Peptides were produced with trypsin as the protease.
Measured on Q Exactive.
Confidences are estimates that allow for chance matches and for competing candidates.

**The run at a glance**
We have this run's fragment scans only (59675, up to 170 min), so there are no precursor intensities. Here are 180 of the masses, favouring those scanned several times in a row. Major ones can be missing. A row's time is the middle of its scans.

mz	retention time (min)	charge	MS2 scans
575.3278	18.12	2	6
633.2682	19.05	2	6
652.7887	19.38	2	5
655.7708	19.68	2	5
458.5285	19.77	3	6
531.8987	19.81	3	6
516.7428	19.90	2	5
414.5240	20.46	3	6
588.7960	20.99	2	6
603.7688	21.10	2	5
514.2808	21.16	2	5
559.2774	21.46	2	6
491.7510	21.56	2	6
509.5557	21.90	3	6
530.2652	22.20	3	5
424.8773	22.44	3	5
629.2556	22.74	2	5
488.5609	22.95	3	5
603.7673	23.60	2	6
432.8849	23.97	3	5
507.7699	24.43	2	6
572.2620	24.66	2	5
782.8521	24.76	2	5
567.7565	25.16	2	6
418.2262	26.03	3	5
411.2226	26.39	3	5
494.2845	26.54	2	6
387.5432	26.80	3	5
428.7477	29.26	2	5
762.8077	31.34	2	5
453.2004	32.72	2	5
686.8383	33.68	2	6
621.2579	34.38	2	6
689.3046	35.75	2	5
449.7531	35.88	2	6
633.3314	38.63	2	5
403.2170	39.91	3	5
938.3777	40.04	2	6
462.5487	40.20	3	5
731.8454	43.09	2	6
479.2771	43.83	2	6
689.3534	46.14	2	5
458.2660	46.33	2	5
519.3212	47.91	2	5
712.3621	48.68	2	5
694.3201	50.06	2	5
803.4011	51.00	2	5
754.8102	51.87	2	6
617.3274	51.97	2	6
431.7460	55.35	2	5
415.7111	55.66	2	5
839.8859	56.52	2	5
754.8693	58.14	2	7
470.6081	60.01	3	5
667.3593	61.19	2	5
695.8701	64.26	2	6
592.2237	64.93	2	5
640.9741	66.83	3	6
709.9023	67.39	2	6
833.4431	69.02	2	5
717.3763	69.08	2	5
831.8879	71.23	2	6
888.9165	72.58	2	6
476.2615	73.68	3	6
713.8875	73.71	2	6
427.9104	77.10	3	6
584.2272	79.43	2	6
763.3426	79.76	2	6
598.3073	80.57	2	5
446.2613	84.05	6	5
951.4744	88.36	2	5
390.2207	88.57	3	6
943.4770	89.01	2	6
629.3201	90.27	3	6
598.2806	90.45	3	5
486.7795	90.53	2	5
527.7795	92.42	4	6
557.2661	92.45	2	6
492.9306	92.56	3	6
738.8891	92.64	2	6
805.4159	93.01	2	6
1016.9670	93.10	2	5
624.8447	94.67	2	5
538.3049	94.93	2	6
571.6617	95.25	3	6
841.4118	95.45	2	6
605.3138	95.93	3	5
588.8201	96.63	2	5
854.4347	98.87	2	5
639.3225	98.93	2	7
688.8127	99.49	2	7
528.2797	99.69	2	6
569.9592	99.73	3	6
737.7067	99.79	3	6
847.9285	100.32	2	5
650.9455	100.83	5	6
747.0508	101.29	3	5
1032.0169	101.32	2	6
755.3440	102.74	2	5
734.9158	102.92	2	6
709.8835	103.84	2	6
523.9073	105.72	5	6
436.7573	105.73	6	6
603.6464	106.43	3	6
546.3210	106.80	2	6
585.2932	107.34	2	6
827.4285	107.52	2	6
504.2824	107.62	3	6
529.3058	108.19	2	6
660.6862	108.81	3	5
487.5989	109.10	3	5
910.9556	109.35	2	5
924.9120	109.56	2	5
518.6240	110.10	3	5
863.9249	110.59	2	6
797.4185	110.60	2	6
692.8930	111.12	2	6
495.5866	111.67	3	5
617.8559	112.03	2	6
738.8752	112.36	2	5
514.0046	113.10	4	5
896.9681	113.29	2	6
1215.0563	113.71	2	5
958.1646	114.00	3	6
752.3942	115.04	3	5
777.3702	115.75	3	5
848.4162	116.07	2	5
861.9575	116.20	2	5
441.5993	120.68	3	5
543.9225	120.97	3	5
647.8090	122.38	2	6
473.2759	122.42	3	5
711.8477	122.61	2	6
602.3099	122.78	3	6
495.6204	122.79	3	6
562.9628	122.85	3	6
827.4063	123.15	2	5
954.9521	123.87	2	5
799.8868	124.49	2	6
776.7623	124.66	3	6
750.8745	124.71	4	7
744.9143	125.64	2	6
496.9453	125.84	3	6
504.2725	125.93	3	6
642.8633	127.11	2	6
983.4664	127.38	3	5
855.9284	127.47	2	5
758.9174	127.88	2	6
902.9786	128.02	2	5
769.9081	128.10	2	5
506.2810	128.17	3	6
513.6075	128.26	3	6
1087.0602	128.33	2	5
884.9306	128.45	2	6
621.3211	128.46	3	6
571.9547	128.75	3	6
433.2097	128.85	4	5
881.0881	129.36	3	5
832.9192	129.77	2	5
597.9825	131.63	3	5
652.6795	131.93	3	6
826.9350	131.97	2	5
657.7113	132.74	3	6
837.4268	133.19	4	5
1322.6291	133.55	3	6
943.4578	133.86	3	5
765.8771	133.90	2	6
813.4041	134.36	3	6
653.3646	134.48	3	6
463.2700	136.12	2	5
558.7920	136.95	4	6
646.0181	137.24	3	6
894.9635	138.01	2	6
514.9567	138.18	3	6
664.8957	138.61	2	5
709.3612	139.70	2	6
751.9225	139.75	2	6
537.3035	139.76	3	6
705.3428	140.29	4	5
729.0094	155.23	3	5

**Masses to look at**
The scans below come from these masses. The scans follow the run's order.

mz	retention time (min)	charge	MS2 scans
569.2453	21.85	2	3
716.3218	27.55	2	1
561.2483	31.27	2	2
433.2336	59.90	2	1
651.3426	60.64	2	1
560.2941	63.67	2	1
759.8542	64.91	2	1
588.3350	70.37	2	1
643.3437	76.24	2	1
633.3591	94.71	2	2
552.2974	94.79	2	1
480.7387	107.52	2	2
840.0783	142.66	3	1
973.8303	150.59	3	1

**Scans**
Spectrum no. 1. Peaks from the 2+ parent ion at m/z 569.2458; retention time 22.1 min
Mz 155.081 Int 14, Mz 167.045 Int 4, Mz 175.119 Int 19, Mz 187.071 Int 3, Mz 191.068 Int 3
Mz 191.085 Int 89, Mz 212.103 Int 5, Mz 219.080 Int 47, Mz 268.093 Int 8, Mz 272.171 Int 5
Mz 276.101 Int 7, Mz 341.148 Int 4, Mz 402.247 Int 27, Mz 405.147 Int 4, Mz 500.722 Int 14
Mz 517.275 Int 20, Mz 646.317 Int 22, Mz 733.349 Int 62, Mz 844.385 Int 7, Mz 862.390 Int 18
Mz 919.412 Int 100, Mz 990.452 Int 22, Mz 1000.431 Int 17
Shortlist:
1) M[Oxidation]AGESEDNLR (confidence 0.99)
Assignments:
* 155.081 = b2-CH4SO
* 175.119 = y1
* 187.071 = internal GE
* 191.085 = a2
* 212.103 = b3-CH4SO
* 219.080 = b2
* 276.101 = b3
* 341.148 = b4-CH4SO
* 402.247 = y3
* 405.147 = b4
* 517.275 = y4
* 646.317 = y5
* 733.349 = y6
* 844.385 = y7-H2O
* 862.390 = y7
* 919.412 = y8
* 990.452 = y9

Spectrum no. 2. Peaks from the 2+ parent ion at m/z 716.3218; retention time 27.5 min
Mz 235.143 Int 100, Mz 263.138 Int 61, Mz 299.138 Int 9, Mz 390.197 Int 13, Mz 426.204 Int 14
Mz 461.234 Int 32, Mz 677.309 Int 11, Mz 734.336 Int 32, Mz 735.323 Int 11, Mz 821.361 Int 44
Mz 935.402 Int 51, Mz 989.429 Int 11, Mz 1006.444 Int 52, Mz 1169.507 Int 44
Shortlist:
1) VYYANSGSEANEK (confidence 0.99)
Assignments:
* 235.143 = a2
* 263.138 = b2
* 390.197 = y3
* 426.204 = b3
* 461.234 = y4
* 677.309 = y6
* 734.336 = y7
* 821.361 = y8
* 935.402 = y9
* 989.429 = y10-NH3
* 1006.444 = y10
* 1169.507 = y11

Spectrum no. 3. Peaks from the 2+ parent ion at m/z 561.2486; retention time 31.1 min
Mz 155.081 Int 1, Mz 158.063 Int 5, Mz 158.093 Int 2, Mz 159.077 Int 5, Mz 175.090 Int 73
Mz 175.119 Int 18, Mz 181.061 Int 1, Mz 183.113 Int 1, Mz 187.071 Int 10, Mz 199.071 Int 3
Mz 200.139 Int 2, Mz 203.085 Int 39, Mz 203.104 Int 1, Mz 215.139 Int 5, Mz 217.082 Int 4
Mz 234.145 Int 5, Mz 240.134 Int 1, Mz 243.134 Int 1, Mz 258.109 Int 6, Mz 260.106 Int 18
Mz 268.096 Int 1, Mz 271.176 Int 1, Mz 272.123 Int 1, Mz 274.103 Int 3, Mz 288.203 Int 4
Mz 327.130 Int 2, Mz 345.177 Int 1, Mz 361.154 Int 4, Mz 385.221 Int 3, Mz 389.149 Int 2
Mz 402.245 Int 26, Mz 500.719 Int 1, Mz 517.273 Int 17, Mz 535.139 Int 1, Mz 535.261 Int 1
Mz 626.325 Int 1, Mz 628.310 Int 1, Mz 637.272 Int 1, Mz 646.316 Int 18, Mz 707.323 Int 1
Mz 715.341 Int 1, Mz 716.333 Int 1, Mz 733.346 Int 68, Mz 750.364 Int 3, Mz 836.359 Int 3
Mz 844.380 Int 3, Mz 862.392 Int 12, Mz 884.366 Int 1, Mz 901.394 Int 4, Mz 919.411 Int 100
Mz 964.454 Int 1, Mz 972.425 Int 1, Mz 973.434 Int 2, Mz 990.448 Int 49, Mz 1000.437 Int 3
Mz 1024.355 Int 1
Compared with scan 1, this peptide measures about 15.99 Da lighter. The peaks in common include scan 1's y1, y3, y4, y5, y6, y7, y8 and y9. Shifted by that mass: scan 1's b2 to 203.085, b3 to 260.106, b4 to 389.149.
Shortlist:
1) MAGESEDNLR (confidence 0.99)
Assignments:
* 158.093 = y1-NH3
* 159.077 = internal GE-CO
* 175.090 = a2
* 175.119 = y1
* 187.071 = internal GE
* 199.071 = internal ES-H2O
* 203.085 = b2
* 217.082 = internal ES
* 258.109 = internal AGE
* 260.106 = b3
* 271.176 = y2-NH3
* 274.103 = internal GES
* 288.203 = y2
* 361.154 = a4
* 385.221 = y3-NH3
* 389.149 = b4
* 402.245 = y3
* 517.273 = y4
* 628.310 = y5-H2O
* 646.316 = y5
* 715.341 = y6-H2O
* 733.346 = y6
* 844.380 = y7-H2O
* 862.392 = y7
* 901.394 = y8-H2O
* 919.411 = y8
* 990.448 = y9

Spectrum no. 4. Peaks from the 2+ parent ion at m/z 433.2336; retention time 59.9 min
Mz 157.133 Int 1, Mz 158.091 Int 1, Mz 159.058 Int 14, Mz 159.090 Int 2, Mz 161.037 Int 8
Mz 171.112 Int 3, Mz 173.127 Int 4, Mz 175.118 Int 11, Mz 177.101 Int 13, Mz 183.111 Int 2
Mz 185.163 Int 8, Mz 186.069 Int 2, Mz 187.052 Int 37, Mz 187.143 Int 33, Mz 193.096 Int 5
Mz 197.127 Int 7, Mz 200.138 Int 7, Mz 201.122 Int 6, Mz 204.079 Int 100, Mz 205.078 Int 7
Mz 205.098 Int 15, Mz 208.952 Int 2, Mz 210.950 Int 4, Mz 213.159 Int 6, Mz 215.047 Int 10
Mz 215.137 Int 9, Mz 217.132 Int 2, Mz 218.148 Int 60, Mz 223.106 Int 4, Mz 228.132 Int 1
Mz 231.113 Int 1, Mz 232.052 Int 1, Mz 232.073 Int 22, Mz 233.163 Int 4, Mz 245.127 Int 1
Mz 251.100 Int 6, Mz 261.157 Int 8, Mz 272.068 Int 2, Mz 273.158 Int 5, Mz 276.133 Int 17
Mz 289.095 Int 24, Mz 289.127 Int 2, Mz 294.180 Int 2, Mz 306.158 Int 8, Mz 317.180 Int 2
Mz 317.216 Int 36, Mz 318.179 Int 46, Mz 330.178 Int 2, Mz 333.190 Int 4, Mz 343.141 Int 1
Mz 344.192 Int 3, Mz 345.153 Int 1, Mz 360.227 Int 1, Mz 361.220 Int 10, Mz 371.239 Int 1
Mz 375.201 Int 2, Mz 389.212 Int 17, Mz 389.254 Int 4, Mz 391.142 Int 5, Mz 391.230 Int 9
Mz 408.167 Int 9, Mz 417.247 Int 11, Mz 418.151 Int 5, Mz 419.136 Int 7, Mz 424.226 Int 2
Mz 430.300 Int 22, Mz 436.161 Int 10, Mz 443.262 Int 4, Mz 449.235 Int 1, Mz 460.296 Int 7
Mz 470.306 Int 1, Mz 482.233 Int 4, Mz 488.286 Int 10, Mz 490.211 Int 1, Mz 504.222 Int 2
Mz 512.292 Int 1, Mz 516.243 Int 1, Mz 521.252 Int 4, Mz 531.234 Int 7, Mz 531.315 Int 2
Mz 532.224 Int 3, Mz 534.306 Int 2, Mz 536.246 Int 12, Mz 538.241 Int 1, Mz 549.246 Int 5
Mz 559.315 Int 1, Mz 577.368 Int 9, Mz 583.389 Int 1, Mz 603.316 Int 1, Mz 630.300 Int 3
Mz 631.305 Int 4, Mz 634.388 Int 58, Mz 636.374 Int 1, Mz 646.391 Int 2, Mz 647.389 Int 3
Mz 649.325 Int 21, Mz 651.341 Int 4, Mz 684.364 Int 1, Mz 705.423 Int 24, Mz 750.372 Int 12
Shortlist:
1) C[Carbamidomethyl]AGFLVAK (confidence 0.99)
Assignments:
* 171.112 = internal VA
* 177.101 = internal GF-CO
* 185.163 = internal LV-CO
* 200.138 = y2-H2O
* 201.122 = y2-NH3
* 204.079 = a2
* 205.098 = internal GF
* 213.159 = internal LV
* 218.148 = y2
* 232.073 = b2
* 233.163 = internal FL-CO
* 261.157 = internal FL
* 276.133 = internal AGF
* 289.095 = b3
* 317.216 = y3
* 318.179 = internal GFL
* 360.227 = internal FLV
* 408.167 = a4
* 417.247 = internal GFLV
* 418.151 = b4-H2O
* 424.226 = precursor-H2O++
* 430.300 = y4
* 436.161 = b4
* 521.252 = a5
* 531.234 = b5-H2O
* 549.246 = b5
* 577.368 = y5
* 630.300 = b6-H2O
* 634.388 = y6
* 705.423 = y7

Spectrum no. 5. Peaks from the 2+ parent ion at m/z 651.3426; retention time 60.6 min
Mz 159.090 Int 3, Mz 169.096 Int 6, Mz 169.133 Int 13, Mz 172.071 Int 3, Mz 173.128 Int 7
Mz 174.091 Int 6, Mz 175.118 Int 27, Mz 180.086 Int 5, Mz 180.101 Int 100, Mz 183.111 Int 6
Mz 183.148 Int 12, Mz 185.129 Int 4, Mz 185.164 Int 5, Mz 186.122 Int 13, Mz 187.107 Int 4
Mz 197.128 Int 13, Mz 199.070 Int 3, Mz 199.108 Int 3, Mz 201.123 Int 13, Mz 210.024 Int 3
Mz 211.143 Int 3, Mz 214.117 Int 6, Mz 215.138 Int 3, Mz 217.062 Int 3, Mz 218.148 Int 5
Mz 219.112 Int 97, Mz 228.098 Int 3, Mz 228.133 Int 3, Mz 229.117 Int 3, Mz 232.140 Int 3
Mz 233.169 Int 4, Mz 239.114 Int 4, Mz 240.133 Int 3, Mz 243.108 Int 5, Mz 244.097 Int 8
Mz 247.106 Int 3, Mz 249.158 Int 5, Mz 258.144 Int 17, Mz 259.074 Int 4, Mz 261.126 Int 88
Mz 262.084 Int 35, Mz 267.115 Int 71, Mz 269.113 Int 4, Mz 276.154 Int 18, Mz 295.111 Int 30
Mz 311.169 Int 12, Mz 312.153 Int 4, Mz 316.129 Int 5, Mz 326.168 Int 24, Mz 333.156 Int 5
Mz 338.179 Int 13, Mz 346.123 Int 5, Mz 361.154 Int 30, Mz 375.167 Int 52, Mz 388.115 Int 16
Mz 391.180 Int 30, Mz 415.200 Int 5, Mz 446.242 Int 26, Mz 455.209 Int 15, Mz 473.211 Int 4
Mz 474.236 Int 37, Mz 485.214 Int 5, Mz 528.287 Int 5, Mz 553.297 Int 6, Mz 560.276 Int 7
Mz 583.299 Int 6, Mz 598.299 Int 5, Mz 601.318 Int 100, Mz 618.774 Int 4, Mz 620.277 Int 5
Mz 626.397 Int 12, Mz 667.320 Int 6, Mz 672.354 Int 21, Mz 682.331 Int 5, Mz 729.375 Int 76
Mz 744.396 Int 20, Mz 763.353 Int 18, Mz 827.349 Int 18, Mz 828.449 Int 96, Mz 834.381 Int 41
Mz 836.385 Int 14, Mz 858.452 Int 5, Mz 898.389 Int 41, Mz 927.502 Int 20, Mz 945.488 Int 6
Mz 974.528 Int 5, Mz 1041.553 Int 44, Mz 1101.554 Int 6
Shortlist:
1) IM[Oxidation]NVVGAPIDEK (confidence 0.99)
Assignments:
* 197.128 = b2-CH4SO
* 228.133 = internal VGA
* 258.144 = y2-H2O
* 261.126 = b2
* 276.154 = y2
* 311.169 = b3-CH4SO
* 326.168 = internal PID
* 361.154 = internal M[Oxidation]NV
* 375.167 = b3
* 391.180 = y3
* 446.242 = a4
* 455.209 = internal PIDE
* 474.236 = b4
* 601.318 = y5
* 672.354 = y6
* 729.375 = y7
* 828.449 = y8
* 927.502 = y9
* 1041.553 = y10

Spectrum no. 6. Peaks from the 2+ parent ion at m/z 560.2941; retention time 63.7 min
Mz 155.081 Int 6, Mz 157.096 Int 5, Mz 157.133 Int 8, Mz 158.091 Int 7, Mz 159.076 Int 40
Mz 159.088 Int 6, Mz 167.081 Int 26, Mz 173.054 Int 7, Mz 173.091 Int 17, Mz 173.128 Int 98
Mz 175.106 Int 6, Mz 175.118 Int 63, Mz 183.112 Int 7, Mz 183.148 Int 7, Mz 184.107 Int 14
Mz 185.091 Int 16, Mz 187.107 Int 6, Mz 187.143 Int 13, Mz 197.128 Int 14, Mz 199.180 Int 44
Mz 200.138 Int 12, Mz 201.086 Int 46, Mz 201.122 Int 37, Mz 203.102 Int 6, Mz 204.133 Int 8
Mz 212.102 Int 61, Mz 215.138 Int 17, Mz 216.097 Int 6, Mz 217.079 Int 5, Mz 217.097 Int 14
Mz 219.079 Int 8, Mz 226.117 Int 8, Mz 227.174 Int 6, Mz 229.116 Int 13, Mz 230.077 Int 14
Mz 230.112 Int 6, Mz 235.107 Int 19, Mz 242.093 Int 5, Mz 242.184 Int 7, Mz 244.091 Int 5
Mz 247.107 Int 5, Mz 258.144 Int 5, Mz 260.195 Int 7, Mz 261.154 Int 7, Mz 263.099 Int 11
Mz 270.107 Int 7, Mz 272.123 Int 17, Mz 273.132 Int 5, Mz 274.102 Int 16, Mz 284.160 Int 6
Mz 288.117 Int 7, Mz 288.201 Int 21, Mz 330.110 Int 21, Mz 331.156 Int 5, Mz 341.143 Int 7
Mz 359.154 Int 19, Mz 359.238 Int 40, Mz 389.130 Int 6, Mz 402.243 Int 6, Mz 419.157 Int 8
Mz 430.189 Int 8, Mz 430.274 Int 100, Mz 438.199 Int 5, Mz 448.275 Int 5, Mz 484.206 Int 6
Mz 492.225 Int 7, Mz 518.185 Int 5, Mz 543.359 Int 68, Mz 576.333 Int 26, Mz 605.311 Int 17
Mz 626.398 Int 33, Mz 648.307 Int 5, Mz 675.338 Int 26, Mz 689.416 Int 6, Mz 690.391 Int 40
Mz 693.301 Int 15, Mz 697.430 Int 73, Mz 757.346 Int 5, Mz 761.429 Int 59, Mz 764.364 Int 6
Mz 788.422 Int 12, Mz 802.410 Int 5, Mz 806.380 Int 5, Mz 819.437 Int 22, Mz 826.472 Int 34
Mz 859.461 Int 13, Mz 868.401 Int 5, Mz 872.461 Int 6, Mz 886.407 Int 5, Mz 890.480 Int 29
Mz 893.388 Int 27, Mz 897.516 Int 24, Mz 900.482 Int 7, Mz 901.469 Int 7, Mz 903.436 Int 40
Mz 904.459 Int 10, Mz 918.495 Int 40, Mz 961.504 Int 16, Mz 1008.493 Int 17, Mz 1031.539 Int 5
Shortlist:
1) ASAEAM[Oxidation]IAAIR (confidence 0.99)
Assignments:
* 158.091 = y1-NH3
* 159.076 = b2
* 175.118 = y1
* 212.102 = b3-H2O
* 230.112 = b3
* 270.107 = internal SAE-H2O
* 272.123 = internal AEA
* 288.117 = internal SAE
* 288.201 = y2
* 331.156 = a4
* 341.143 = b4-H2O
* 359.154 = b4
* 359.238 = y3
* 419.157 = internal AEAM[Oxidation]
* 430.189 = b5
* 430.274 = y4
* 543.359 = y5
* 626.398 = y6-CH4SO
* 690.391 = y6
* 697.430 = y7-CH4SO
* 761.429 = y7
* 826.472 = y8-CH4SO
* 872.461 = y8-H2O
* 890.480 = y8
* 897.516 = y9-CH4SO
* 961.504 = y9

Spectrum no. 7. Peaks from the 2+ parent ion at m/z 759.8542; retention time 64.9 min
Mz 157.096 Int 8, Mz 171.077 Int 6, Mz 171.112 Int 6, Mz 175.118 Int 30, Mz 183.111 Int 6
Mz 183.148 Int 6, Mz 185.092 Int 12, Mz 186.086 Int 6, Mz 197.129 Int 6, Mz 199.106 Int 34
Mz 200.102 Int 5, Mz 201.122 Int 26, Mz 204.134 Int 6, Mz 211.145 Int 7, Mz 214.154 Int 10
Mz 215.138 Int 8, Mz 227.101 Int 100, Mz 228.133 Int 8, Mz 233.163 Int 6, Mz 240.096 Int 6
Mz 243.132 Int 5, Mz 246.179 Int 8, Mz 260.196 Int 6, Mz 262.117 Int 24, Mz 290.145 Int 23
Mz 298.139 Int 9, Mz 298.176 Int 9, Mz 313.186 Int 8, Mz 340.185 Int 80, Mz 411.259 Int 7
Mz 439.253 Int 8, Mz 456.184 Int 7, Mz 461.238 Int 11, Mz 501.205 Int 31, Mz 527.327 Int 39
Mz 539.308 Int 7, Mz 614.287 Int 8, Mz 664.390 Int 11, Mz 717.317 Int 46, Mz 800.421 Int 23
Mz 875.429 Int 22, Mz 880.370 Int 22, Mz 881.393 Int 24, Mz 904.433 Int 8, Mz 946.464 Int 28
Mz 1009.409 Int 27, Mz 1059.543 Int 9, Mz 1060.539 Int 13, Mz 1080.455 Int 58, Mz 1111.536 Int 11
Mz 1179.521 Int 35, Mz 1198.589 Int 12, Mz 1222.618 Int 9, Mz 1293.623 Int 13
Shortlist:
1) PELVAEYPTNDDR (confidence 0.99)
Assignments:
* 171.112 = internal VA
* 175.118 = y1
* 199.106 = a2
* 215.138 = internal EL-CO
* 227.101 = b2
* 243.132 = internal EL
* 290.145 = y2
* 340.185 = b3
* 411.259 = a4
* 439.253 = b4
* 501.205 = y4-H2O
* 717.317 = y6
* 880.370 = y7
* 1009.409 = y8
* 1080.455 = y9
* 1179.521 = y10

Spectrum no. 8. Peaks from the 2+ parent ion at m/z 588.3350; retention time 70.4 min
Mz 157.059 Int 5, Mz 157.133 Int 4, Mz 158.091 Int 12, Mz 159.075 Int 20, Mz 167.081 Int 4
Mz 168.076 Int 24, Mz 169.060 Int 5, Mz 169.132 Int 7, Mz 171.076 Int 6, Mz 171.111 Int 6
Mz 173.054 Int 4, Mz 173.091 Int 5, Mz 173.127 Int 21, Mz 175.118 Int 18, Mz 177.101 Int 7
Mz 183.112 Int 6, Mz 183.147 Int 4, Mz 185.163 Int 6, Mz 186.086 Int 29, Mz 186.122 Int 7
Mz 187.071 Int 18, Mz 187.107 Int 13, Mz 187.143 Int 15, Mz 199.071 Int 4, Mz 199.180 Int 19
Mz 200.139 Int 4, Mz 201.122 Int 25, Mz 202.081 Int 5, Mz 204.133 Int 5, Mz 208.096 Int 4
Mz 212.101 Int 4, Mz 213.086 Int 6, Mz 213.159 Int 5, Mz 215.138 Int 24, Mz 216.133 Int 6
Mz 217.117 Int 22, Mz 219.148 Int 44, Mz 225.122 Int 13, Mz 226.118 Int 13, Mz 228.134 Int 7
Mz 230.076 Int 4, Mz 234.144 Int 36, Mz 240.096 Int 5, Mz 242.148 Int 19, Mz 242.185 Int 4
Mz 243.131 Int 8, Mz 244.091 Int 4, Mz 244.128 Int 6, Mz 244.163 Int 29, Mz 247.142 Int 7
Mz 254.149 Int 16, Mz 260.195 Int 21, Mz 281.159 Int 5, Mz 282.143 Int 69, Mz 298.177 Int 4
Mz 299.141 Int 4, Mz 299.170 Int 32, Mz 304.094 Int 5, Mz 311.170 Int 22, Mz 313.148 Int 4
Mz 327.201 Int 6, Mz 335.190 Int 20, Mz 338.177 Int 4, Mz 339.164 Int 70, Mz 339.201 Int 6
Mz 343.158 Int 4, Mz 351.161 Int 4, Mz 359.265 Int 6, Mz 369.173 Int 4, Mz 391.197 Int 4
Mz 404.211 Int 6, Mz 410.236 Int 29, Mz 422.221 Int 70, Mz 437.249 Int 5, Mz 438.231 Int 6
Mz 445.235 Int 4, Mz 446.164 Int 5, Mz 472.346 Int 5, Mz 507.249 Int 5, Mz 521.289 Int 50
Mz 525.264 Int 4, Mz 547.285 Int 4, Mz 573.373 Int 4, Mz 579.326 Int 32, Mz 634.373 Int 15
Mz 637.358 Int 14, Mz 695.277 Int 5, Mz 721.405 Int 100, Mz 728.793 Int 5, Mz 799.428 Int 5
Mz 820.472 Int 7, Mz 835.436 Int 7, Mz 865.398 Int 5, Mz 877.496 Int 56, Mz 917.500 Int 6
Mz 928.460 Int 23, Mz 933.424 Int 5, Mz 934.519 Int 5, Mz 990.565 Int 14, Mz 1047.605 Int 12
Shortlist:
1) QGLGVSIVSTSK (confidence 0.99)
Assignments:
* 158.091 = a2
* 168.076 = b2-H2O
* 169.060 = b2-NH3
* 171.111 = internal GL
* 173.127 = internal SI-CO
* 183.112 = internal SI-H2O
* 185.163 = internal IV-CO
* 186.086 = b2
* 187.107 = internal VS
* 201.122 = internal SI
* 213.159 = internal IV
* 216.133 = y2-H2O
* 217.117 = y2-NH3
* 226.118 = internal GVS-H2O
* 228.134 = internal GLG
* 234.144 = y2
* 244.128 = internal GVS
* 281.159 = b3-H2O
* 282.143 = b3-NH3
* 299.170 = b3
* 327.201 = internal GLGV
* 335.190 = y3
* 338.177 = b4-H2O
* 339.164 = b4-NH3
* 404.211 = y4-H2O
* 422.221 = y4
* 437.249 = b5-H2O
* 438.231 = b5-NH3
* 521.289 = y5
* 525.264 = b6-NH3
* 579.326 = precursor-H2O++
* 634.373 = y6
* 637.358 = b7-H2O
* 721.405 = y7
* 820.472 = y8
* 877.496 = y9
* 1047.605 = y11

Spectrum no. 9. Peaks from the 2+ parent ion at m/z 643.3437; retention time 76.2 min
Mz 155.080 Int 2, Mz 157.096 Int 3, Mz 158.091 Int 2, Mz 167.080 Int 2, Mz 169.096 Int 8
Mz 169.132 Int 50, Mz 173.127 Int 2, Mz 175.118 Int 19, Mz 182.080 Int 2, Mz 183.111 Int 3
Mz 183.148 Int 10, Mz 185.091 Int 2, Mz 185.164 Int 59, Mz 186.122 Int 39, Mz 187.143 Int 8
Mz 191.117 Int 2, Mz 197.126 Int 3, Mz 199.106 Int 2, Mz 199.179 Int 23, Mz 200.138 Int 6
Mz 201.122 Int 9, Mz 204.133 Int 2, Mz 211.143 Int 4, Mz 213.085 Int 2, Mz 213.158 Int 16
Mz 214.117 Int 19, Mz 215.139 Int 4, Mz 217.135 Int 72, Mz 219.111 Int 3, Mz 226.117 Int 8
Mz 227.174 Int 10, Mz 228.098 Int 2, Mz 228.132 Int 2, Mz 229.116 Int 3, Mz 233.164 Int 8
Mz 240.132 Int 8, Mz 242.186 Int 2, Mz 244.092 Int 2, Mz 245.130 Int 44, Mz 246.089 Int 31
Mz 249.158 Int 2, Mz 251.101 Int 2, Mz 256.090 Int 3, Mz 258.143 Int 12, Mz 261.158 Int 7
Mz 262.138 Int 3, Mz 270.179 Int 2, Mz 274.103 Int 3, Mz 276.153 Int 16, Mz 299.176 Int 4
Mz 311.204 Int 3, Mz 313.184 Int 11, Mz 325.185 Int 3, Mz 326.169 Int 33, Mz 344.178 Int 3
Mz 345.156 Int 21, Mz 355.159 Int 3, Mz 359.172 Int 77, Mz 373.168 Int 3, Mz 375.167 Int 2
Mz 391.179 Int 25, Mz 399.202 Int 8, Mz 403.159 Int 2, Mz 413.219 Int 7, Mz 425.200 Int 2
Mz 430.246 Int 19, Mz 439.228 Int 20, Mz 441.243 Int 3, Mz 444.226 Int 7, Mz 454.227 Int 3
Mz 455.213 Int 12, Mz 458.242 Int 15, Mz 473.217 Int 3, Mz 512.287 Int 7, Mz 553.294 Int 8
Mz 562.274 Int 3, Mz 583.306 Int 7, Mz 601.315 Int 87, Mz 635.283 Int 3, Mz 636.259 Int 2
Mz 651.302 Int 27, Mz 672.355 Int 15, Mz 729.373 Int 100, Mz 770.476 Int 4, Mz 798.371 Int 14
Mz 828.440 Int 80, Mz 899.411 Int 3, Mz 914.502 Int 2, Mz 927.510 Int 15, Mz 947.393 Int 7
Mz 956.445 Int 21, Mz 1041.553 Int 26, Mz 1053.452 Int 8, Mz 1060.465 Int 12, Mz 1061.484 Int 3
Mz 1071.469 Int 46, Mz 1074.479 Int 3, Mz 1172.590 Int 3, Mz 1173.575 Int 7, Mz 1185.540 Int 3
Relative to scan 5, this peptide measures about 16.00 Da lighter. Shared peaks include that scan's y2, y3, y5, y6, y7, y8, y9 and y10. Shifted by that mass: that scan's b2 to 245.130, b3 to 359.172, b4 to 458.242.
Shortlist:
1) IMNVVGAPIDEK (confidence 0.99)
Assignments:
* 157.096 = internal VG
* 169.096 = internal AP
* 183.148 = internal PI-CO
* 186.122 = internal NV-CO
* 201.122 = internal ID-CO
* 211.143 = internal PI
* 214.117 = internal NV
* 217.135 = a2
* 226.117 = internal GAP
* 228.132 = internal VGA
* 229.116 = internal ID
* 245.130 = b2
* 246.089 = internal MN
* 258.143 = y2-H2O
* 276.153 = y2
* 313.184 = internal NVV
* 325.185 = internal VGAP
* 326.169 = internal PID
* 345.156 = internal MNV
* 359.172 = b3
* 373.168 = y3-H2O
* 391.179 = y3
* 430.246 = a4
* 444.226 = internal MNVV
* 455.213 = internal PIDE
* 458.242 = b4
* 583.306 = y5-H2O
* 601.315 = y5
* 672.355 = y6
* 729.373 = y7
* 828.440 = y8
* 927.510 = y9
* 1041.553 = y10
* 1172.590 = y11

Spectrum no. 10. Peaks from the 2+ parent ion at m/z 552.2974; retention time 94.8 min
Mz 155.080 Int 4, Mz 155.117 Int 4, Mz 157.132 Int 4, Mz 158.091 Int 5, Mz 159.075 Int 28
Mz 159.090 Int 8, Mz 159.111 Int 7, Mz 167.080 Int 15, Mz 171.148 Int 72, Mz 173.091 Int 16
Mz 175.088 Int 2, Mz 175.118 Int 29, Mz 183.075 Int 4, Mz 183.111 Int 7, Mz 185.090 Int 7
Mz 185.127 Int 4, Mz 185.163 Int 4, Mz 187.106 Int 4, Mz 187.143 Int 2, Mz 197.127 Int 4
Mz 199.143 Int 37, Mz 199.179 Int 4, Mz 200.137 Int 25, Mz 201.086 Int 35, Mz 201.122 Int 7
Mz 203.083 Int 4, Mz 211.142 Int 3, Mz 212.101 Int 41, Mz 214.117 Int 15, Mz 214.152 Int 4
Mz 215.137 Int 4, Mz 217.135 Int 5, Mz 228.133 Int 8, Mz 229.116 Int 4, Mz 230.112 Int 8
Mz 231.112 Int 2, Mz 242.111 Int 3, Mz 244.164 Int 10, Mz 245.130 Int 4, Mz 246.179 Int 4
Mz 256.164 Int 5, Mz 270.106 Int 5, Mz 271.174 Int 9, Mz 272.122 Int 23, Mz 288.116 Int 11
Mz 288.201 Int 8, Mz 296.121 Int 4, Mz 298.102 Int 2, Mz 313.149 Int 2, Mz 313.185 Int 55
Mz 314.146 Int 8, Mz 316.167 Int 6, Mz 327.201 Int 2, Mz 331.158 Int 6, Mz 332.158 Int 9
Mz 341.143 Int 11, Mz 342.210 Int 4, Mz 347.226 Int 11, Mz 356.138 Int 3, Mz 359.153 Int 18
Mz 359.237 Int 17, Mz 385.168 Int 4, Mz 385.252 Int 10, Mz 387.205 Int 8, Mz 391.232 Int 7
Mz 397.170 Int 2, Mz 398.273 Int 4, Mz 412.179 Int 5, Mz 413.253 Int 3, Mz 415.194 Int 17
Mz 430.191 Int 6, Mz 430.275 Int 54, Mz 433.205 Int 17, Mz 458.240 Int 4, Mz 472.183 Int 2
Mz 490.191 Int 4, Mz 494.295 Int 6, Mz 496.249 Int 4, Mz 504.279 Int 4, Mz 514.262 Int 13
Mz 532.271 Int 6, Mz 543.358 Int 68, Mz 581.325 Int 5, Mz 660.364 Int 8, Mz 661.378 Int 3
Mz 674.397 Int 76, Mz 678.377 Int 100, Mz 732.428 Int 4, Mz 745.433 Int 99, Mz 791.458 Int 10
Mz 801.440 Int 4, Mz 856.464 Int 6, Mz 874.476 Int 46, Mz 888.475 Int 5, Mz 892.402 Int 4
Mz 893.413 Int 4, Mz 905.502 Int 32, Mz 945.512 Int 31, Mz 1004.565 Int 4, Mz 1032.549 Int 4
Compared with scan 6, this peptide measures about 15.99 Da lighter. Recurring here: scan 6's b3, b4, b5, y1, y2, y3, y4 and y5. Shifted by that mass: scan 6's y6 to 674.397, y7 to 745.433, y8 to 874.476, y9 to 945.512.
Shortlist:
1) ASAEAMIAAIR (confidence 0.99)
Assignments:
* 157.132 = internal IA-CO
* 158.091 = y1-NH3
* 159.075 = b2
* 173.091 = internal AE-CO
* 175.088 = internal AM-CO
* 175.118 = y1
* 183.075 = internal AE-H2O
* 185.127 = internal IA
* 201.086 = internal AE
* 203.083 = internal AM
* 212.101 = b3-H2O
* 217.135 = internal MI-CO
* 230.112 = b3
* 245.130 = internal MI
* 256.164 = internal IAA
* 270.106 = internal SAE-H2O
* 271.174 = y2-NH3
* 272.122 = internal AEA
* 288.116 = internal SAE
* 288.201 = y2
* 316.167 = internal AMI
* 331.158 = a4
* 341.143 = b4-H2O
* 342.210 = y3-NH3
* 359.153 = b4
* 359.237 = y3
* 387.205 = internal AMIA
* 412.179 = b5-H2O
* 430.191 = b5
* 430.275 = y4
* 543.358 = y5
* 674.397 = y6
* 745.433 = y7
* 856.464 = y8-H2O
* 874.476 = y8
* 945.512 = y9
* 1032.549 = y10

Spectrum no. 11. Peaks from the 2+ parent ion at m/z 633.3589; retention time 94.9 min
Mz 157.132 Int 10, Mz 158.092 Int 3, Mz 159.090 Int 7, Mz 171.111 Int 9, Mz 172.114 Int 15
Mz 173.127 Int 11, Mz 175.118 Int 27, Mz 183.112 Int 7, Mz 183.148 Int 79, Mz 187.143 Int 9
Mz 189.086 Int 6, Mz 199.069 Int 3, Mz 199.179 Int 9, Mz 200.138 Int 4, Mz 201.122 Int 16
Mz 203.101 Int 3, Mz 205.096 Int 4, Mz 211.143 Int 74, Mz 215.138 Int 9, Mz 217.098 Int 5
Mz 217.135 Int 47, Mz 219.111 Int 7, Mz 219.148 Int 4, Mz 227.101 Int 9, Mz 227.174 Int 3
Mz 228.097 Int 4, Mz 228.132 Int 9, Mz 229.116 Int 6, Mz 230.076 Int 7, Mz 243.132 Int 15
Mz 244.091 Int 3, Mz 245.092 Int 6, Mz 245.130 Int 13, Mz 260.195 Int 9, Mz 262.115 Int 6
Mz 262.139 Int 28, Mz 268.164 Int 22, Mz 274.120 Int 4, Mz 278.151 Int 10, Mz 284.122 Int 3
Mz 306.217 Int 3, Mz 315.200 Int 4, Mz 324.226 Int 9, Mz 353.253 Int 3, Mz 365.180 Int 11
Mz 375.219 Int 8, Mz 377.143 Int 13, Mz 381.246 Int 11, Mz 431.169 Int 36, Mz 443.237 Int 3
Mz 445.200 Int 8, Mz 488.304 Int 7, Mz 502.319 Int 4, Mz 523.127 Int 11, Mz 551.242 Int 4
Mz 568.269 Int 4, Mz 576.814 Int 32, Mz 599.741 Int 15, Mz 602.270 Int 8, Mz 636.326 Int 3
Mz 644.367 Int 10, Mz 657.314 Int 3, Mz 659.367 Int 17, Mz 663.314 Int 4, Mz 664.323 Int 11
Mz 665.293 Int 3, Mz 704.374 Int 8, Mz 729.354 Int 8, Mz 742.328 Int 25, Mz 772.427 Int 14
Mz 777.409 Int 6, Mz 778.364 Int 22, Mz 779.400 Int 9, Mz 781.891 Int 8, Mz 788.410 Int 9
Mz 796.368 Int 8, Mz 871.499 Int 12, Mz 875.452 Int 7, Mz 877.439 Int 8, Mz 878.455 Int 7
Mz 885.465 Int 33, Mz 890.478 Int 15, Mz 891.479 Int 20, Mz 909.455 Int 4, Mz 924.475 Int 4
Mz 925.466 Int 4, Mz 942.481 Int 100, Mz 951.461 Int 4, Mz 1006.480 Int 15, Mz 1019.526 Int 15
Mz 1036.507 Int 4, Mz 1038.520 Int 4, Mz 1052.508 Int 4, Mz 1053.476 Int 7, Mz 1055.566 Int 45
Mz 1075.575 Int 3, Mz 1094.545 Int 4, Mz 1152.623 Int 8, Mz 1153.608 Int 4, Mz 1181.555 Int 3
Shortlist:
1) LPLGPEGNLLDK (confidence 0.99)
Assignments:
* 171.111 = internal LG
* 183.148 = a2
* 199.179 = internal LL-CO
* 200.138 = internal NL-CO
* 201.122 = internal LD-CO
* 211.143 = b2
* 227.101 = internal PE
* 227.174 = internal LL
* 228.132 = internal NL
* 229.116 = internal LD
* 262.139 = y2
* 268.164 = internal PLG
* 284.122 = internal GPE
* 306.217 = b3-H2O
* 324.226 = b3
* 353.253 = a4
* 375.219 = y3
* 381.246 = b4
* 443.237 = y8++
* 488.304 = y4
* 576.814 = y11++
* 659.367 = y6
* 788.410 = y7
* 885.465 = y8
* 891.479 = b9
* 924.475 = y9-H2O
* 925.466 = y9-NH3
* 942.481 = y9
* 1055.566 = y10
* 1152.623 = y11

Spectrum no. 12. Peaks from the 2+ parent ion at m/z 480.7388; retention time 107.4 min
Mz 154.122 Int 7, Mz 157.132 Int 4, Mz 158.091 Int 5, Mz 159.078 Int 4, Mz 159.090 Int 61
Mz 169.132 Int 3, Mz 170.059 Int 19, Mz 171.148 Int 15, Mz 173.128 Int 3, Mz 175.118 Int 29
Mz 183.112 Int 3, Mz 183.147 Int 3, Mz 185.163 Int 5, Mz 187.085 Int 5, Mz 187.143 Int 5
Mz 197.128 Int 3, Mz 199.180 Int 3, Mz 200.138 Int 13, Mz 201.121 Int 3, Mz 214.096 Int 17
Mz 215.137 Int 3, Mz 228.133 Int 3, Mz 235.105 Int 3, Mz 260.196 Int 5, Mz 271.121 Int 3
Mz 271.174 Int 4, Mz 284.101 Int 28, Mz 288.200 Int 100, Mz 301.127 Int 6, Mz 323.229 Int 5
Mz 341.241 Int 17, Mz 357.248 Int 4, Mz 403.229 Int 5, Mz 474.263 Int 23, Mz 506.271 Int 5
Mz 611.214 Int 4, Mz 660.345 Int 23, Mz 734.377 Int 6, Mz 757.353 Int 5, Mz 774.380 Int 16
Shortlist:
1) WNWADLR (confidence 0.99)
Assignments:
* 158.091 = y1-NH3
* 159.090 = W immonium
* 175.118 = y1
* 271.174 = y2-NH3
* 284.101 = b2-NH3
* 288.200 = y2
* 301.127 = b2
* 403.229 = y3
* 474.263 = y4
* 660.345 = y5
* 757.353 = y6-NH3
* 774.380 = y6

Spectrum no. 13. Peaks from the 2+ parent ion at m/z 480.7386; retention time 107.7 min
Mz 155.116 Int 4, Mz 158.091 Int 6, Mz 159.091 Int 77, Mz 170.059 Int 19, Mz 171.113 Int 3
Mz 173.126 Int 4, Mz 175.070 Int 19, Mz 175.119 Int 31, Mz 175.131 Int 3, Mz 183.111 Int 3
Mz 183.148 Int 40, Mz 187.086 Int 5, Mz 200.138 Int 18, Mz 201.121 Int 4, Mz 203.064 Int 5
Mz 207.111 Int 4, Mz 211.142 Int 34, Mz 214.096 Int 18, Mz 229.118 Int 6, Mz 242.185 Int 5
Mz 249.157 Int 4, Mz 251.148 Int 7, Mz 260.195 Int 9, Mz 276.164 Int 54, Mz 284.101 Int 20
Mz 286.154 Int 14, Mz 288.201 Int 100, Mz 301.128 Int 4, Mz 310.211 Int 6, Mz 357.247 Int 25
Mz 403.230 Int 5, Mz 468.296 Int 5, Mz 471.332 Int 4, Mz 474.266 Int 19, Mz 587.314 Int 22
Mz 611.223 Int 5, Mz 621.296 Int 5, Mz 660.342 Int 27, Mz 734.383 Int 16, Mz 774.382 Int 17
The same precursor as scan 12 and at about the same time. The peaks in common include that scan's b2, y1, y2, y3, y4, y5 and y6.
Shortlist:
1) WNWADLR (confidence 0.99)
Assignments:
* 158.091 = y1-NH3
* 159.091 = W immonium
* 175.119 = y1
* 229.118 = y4-NH3++
* 284.101 = b2-NH3
* 288.201 = y2
* 301.128 = b2
* 403.230 = y3
* 474.266 = y4
* 660.342 = y5
* 774.382 = y6

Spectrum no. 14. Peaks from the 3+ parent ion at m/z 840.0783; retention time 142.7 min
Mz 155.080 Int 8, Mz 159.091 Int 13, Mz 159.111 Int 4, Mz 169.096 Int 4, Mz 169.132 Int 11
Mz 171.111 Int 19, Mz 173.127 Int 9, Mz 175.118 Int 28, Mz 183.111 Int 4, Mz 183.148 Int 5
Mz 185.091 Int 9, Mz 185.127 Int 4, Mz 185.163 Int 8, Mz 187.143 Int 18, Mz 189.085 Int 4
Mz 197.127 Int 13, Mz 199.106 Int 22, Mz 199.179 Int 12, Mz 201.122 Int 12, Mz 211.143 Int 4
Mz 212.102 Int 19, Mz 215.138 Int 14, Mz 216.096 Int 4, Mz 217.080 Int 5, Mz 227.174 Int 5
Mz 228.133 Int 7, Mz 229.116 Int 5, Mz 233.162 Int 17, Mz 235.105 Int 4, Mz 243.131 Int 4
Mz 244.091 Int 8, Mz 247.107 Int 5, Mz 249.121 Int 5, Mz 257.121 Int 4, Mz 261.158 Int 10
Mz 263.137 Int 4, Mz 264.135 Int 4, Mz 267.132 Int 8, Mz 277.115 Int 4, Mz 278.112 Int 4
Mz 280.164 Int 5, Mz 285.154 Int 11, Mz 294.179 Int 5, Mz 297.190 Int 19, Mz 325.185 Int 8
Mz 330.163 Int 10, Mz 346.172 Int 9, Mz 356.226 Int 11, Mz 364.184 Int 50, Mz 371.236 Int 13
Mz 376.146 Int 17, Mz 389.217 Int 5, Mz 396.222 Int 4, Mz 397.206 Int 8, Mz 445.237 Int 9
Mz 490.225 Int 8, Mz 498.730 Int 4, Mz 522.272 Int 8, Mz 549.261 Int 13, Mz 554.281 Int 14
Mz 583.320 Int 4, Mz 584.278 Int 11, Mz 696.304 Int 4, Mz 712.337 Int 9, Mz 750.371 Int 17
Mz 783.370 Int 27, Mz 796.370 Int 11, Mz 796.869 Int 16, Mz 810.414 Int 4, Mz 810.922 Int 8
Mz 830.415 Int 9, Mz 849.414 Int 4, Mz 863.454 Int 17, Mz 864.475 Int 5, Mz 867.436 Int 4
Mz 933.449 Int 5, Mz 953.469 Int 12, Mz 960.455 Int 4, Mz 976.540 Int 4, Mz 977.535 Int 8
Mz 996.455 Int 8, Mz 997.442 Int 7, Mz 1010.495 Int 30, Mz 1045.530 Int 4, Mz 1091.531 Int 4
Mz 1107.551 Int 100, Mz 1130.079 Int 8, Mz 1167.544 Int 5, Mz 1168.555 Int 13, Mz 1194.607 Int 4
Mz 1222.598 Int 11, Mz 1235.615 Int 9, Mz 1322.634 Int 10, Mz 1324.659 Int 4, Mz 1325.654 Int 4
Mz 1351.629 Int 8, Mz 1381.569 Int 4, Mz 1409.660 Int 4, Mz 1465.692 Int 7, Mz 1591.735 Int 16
Shortlist:
1) FLQQGFQM[Oxidation]LSSGAPGGIAQFFDR (confidence 0.99)
Assignments:
* 175.118 = y1
* 212.102 = internal PGG
* 216.096 = internal SGA
* 228.133 = internal GGI
* 233.162 = a2
* 261.158 = b2
* 325.185 = internal PGGI
* 389.217 = b3
* 396.222 = internal PGGIA
* 554.281 = y10++
* 584.278 = y4
* 712.337 = y5
* 783.370 = y6
* 849.414 = b7
* 953.469 = y8
* 996.455 = b8
* 1010.495 = y9
* 1091.531 = b9-H2O
* 1107.551 = y10
* 1235.615 = y12
* 1322.634 = y13
* 1409.660 = y14

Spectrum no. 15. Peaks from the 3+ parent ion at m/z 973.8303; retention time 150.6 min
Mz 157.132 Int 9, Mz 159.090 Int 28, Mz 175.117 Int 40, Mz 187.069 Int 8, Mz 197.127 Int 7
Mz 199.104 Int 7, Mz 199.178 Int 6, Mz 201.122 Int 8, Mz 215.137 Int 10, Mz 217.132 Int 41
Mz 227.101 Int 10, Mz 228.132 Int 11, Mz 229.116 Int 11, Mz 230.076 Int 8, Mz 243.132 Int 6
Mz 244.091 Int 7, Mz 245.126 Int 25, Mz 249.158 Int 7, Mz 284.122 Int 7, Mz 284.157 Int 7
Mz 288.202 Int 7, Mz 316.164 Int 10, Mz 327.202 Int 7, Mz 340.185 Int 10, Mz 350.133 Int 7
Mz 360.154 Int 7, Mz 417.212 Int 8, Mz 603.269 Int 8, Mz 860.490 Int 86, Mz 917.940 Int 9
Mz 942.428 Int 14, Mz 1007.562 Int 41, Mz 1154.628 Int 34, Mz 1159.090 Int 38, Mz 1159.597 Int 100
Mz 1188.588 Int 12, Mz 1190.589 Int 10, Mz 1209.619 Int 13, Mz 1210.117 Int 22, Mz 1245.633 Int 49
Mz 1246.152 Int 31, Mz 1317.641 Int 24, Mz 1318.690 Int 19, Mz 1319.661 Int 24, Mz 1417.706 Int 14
Shortlist:
1) ADPFATPLEILPEWYFFPTFNLLR, carrying a sodium ion in place of a proton (+21.982 Da) at an undetermined site (confidence 0.40)
Assignments:
* 159.090 = W immonium
* 175.117 = y1
* 187.069 = b2
* 284.122 = b3
* 288.202 = y2
* 316.164 = internal PFA
* 340.185 = internal LPE
* 360.154 = internal DPF
* 417.212 = internal PFAT
* 603.269 = b6
* 860.490 = y7
* 1007.562 = y8
* 1154.628 = y9
* 1159.090 = y18++
* 1159.597 = y18++ 13C
* 1190.589 = b11
* 1209.619 = y19++
* 1210.117 = y19++ 13C
* 1318.690 = y21++

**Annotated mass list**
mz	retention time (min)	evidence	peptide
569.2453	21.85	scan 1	M[Oxidation]AGESEDNLR
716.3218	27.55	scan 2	VYYANSGSEANEK
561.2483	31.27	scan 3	MAGESEDNLR
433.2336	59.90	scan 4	C[Carbamidomethyl]AGFLVAK
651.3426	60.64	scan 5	IM[Oxidation]NVVGAPIDEK
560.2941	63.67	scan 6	ASAEAM[Oxidation]IAAIR
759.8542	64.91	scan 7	PELVAEYPTNDDR
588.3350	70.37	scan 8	QGLGVSIVSTSK
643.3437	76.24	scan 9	IMNVVGAPIDEK
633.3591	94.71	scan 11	LPLGPEGNLLDK
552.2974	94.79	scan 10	ASAEAMIAAIR
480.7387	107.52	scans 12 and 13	WNWADLR
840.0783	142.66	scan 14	FLQQGFQM[Oxidation]LSSGAPGGIAQFFDR
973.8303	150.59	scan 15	ADPFATPLEILPEWYFFPTFNLLR + a sodium ion in place of a proton (+21.982 Da) (site open) (only a guess)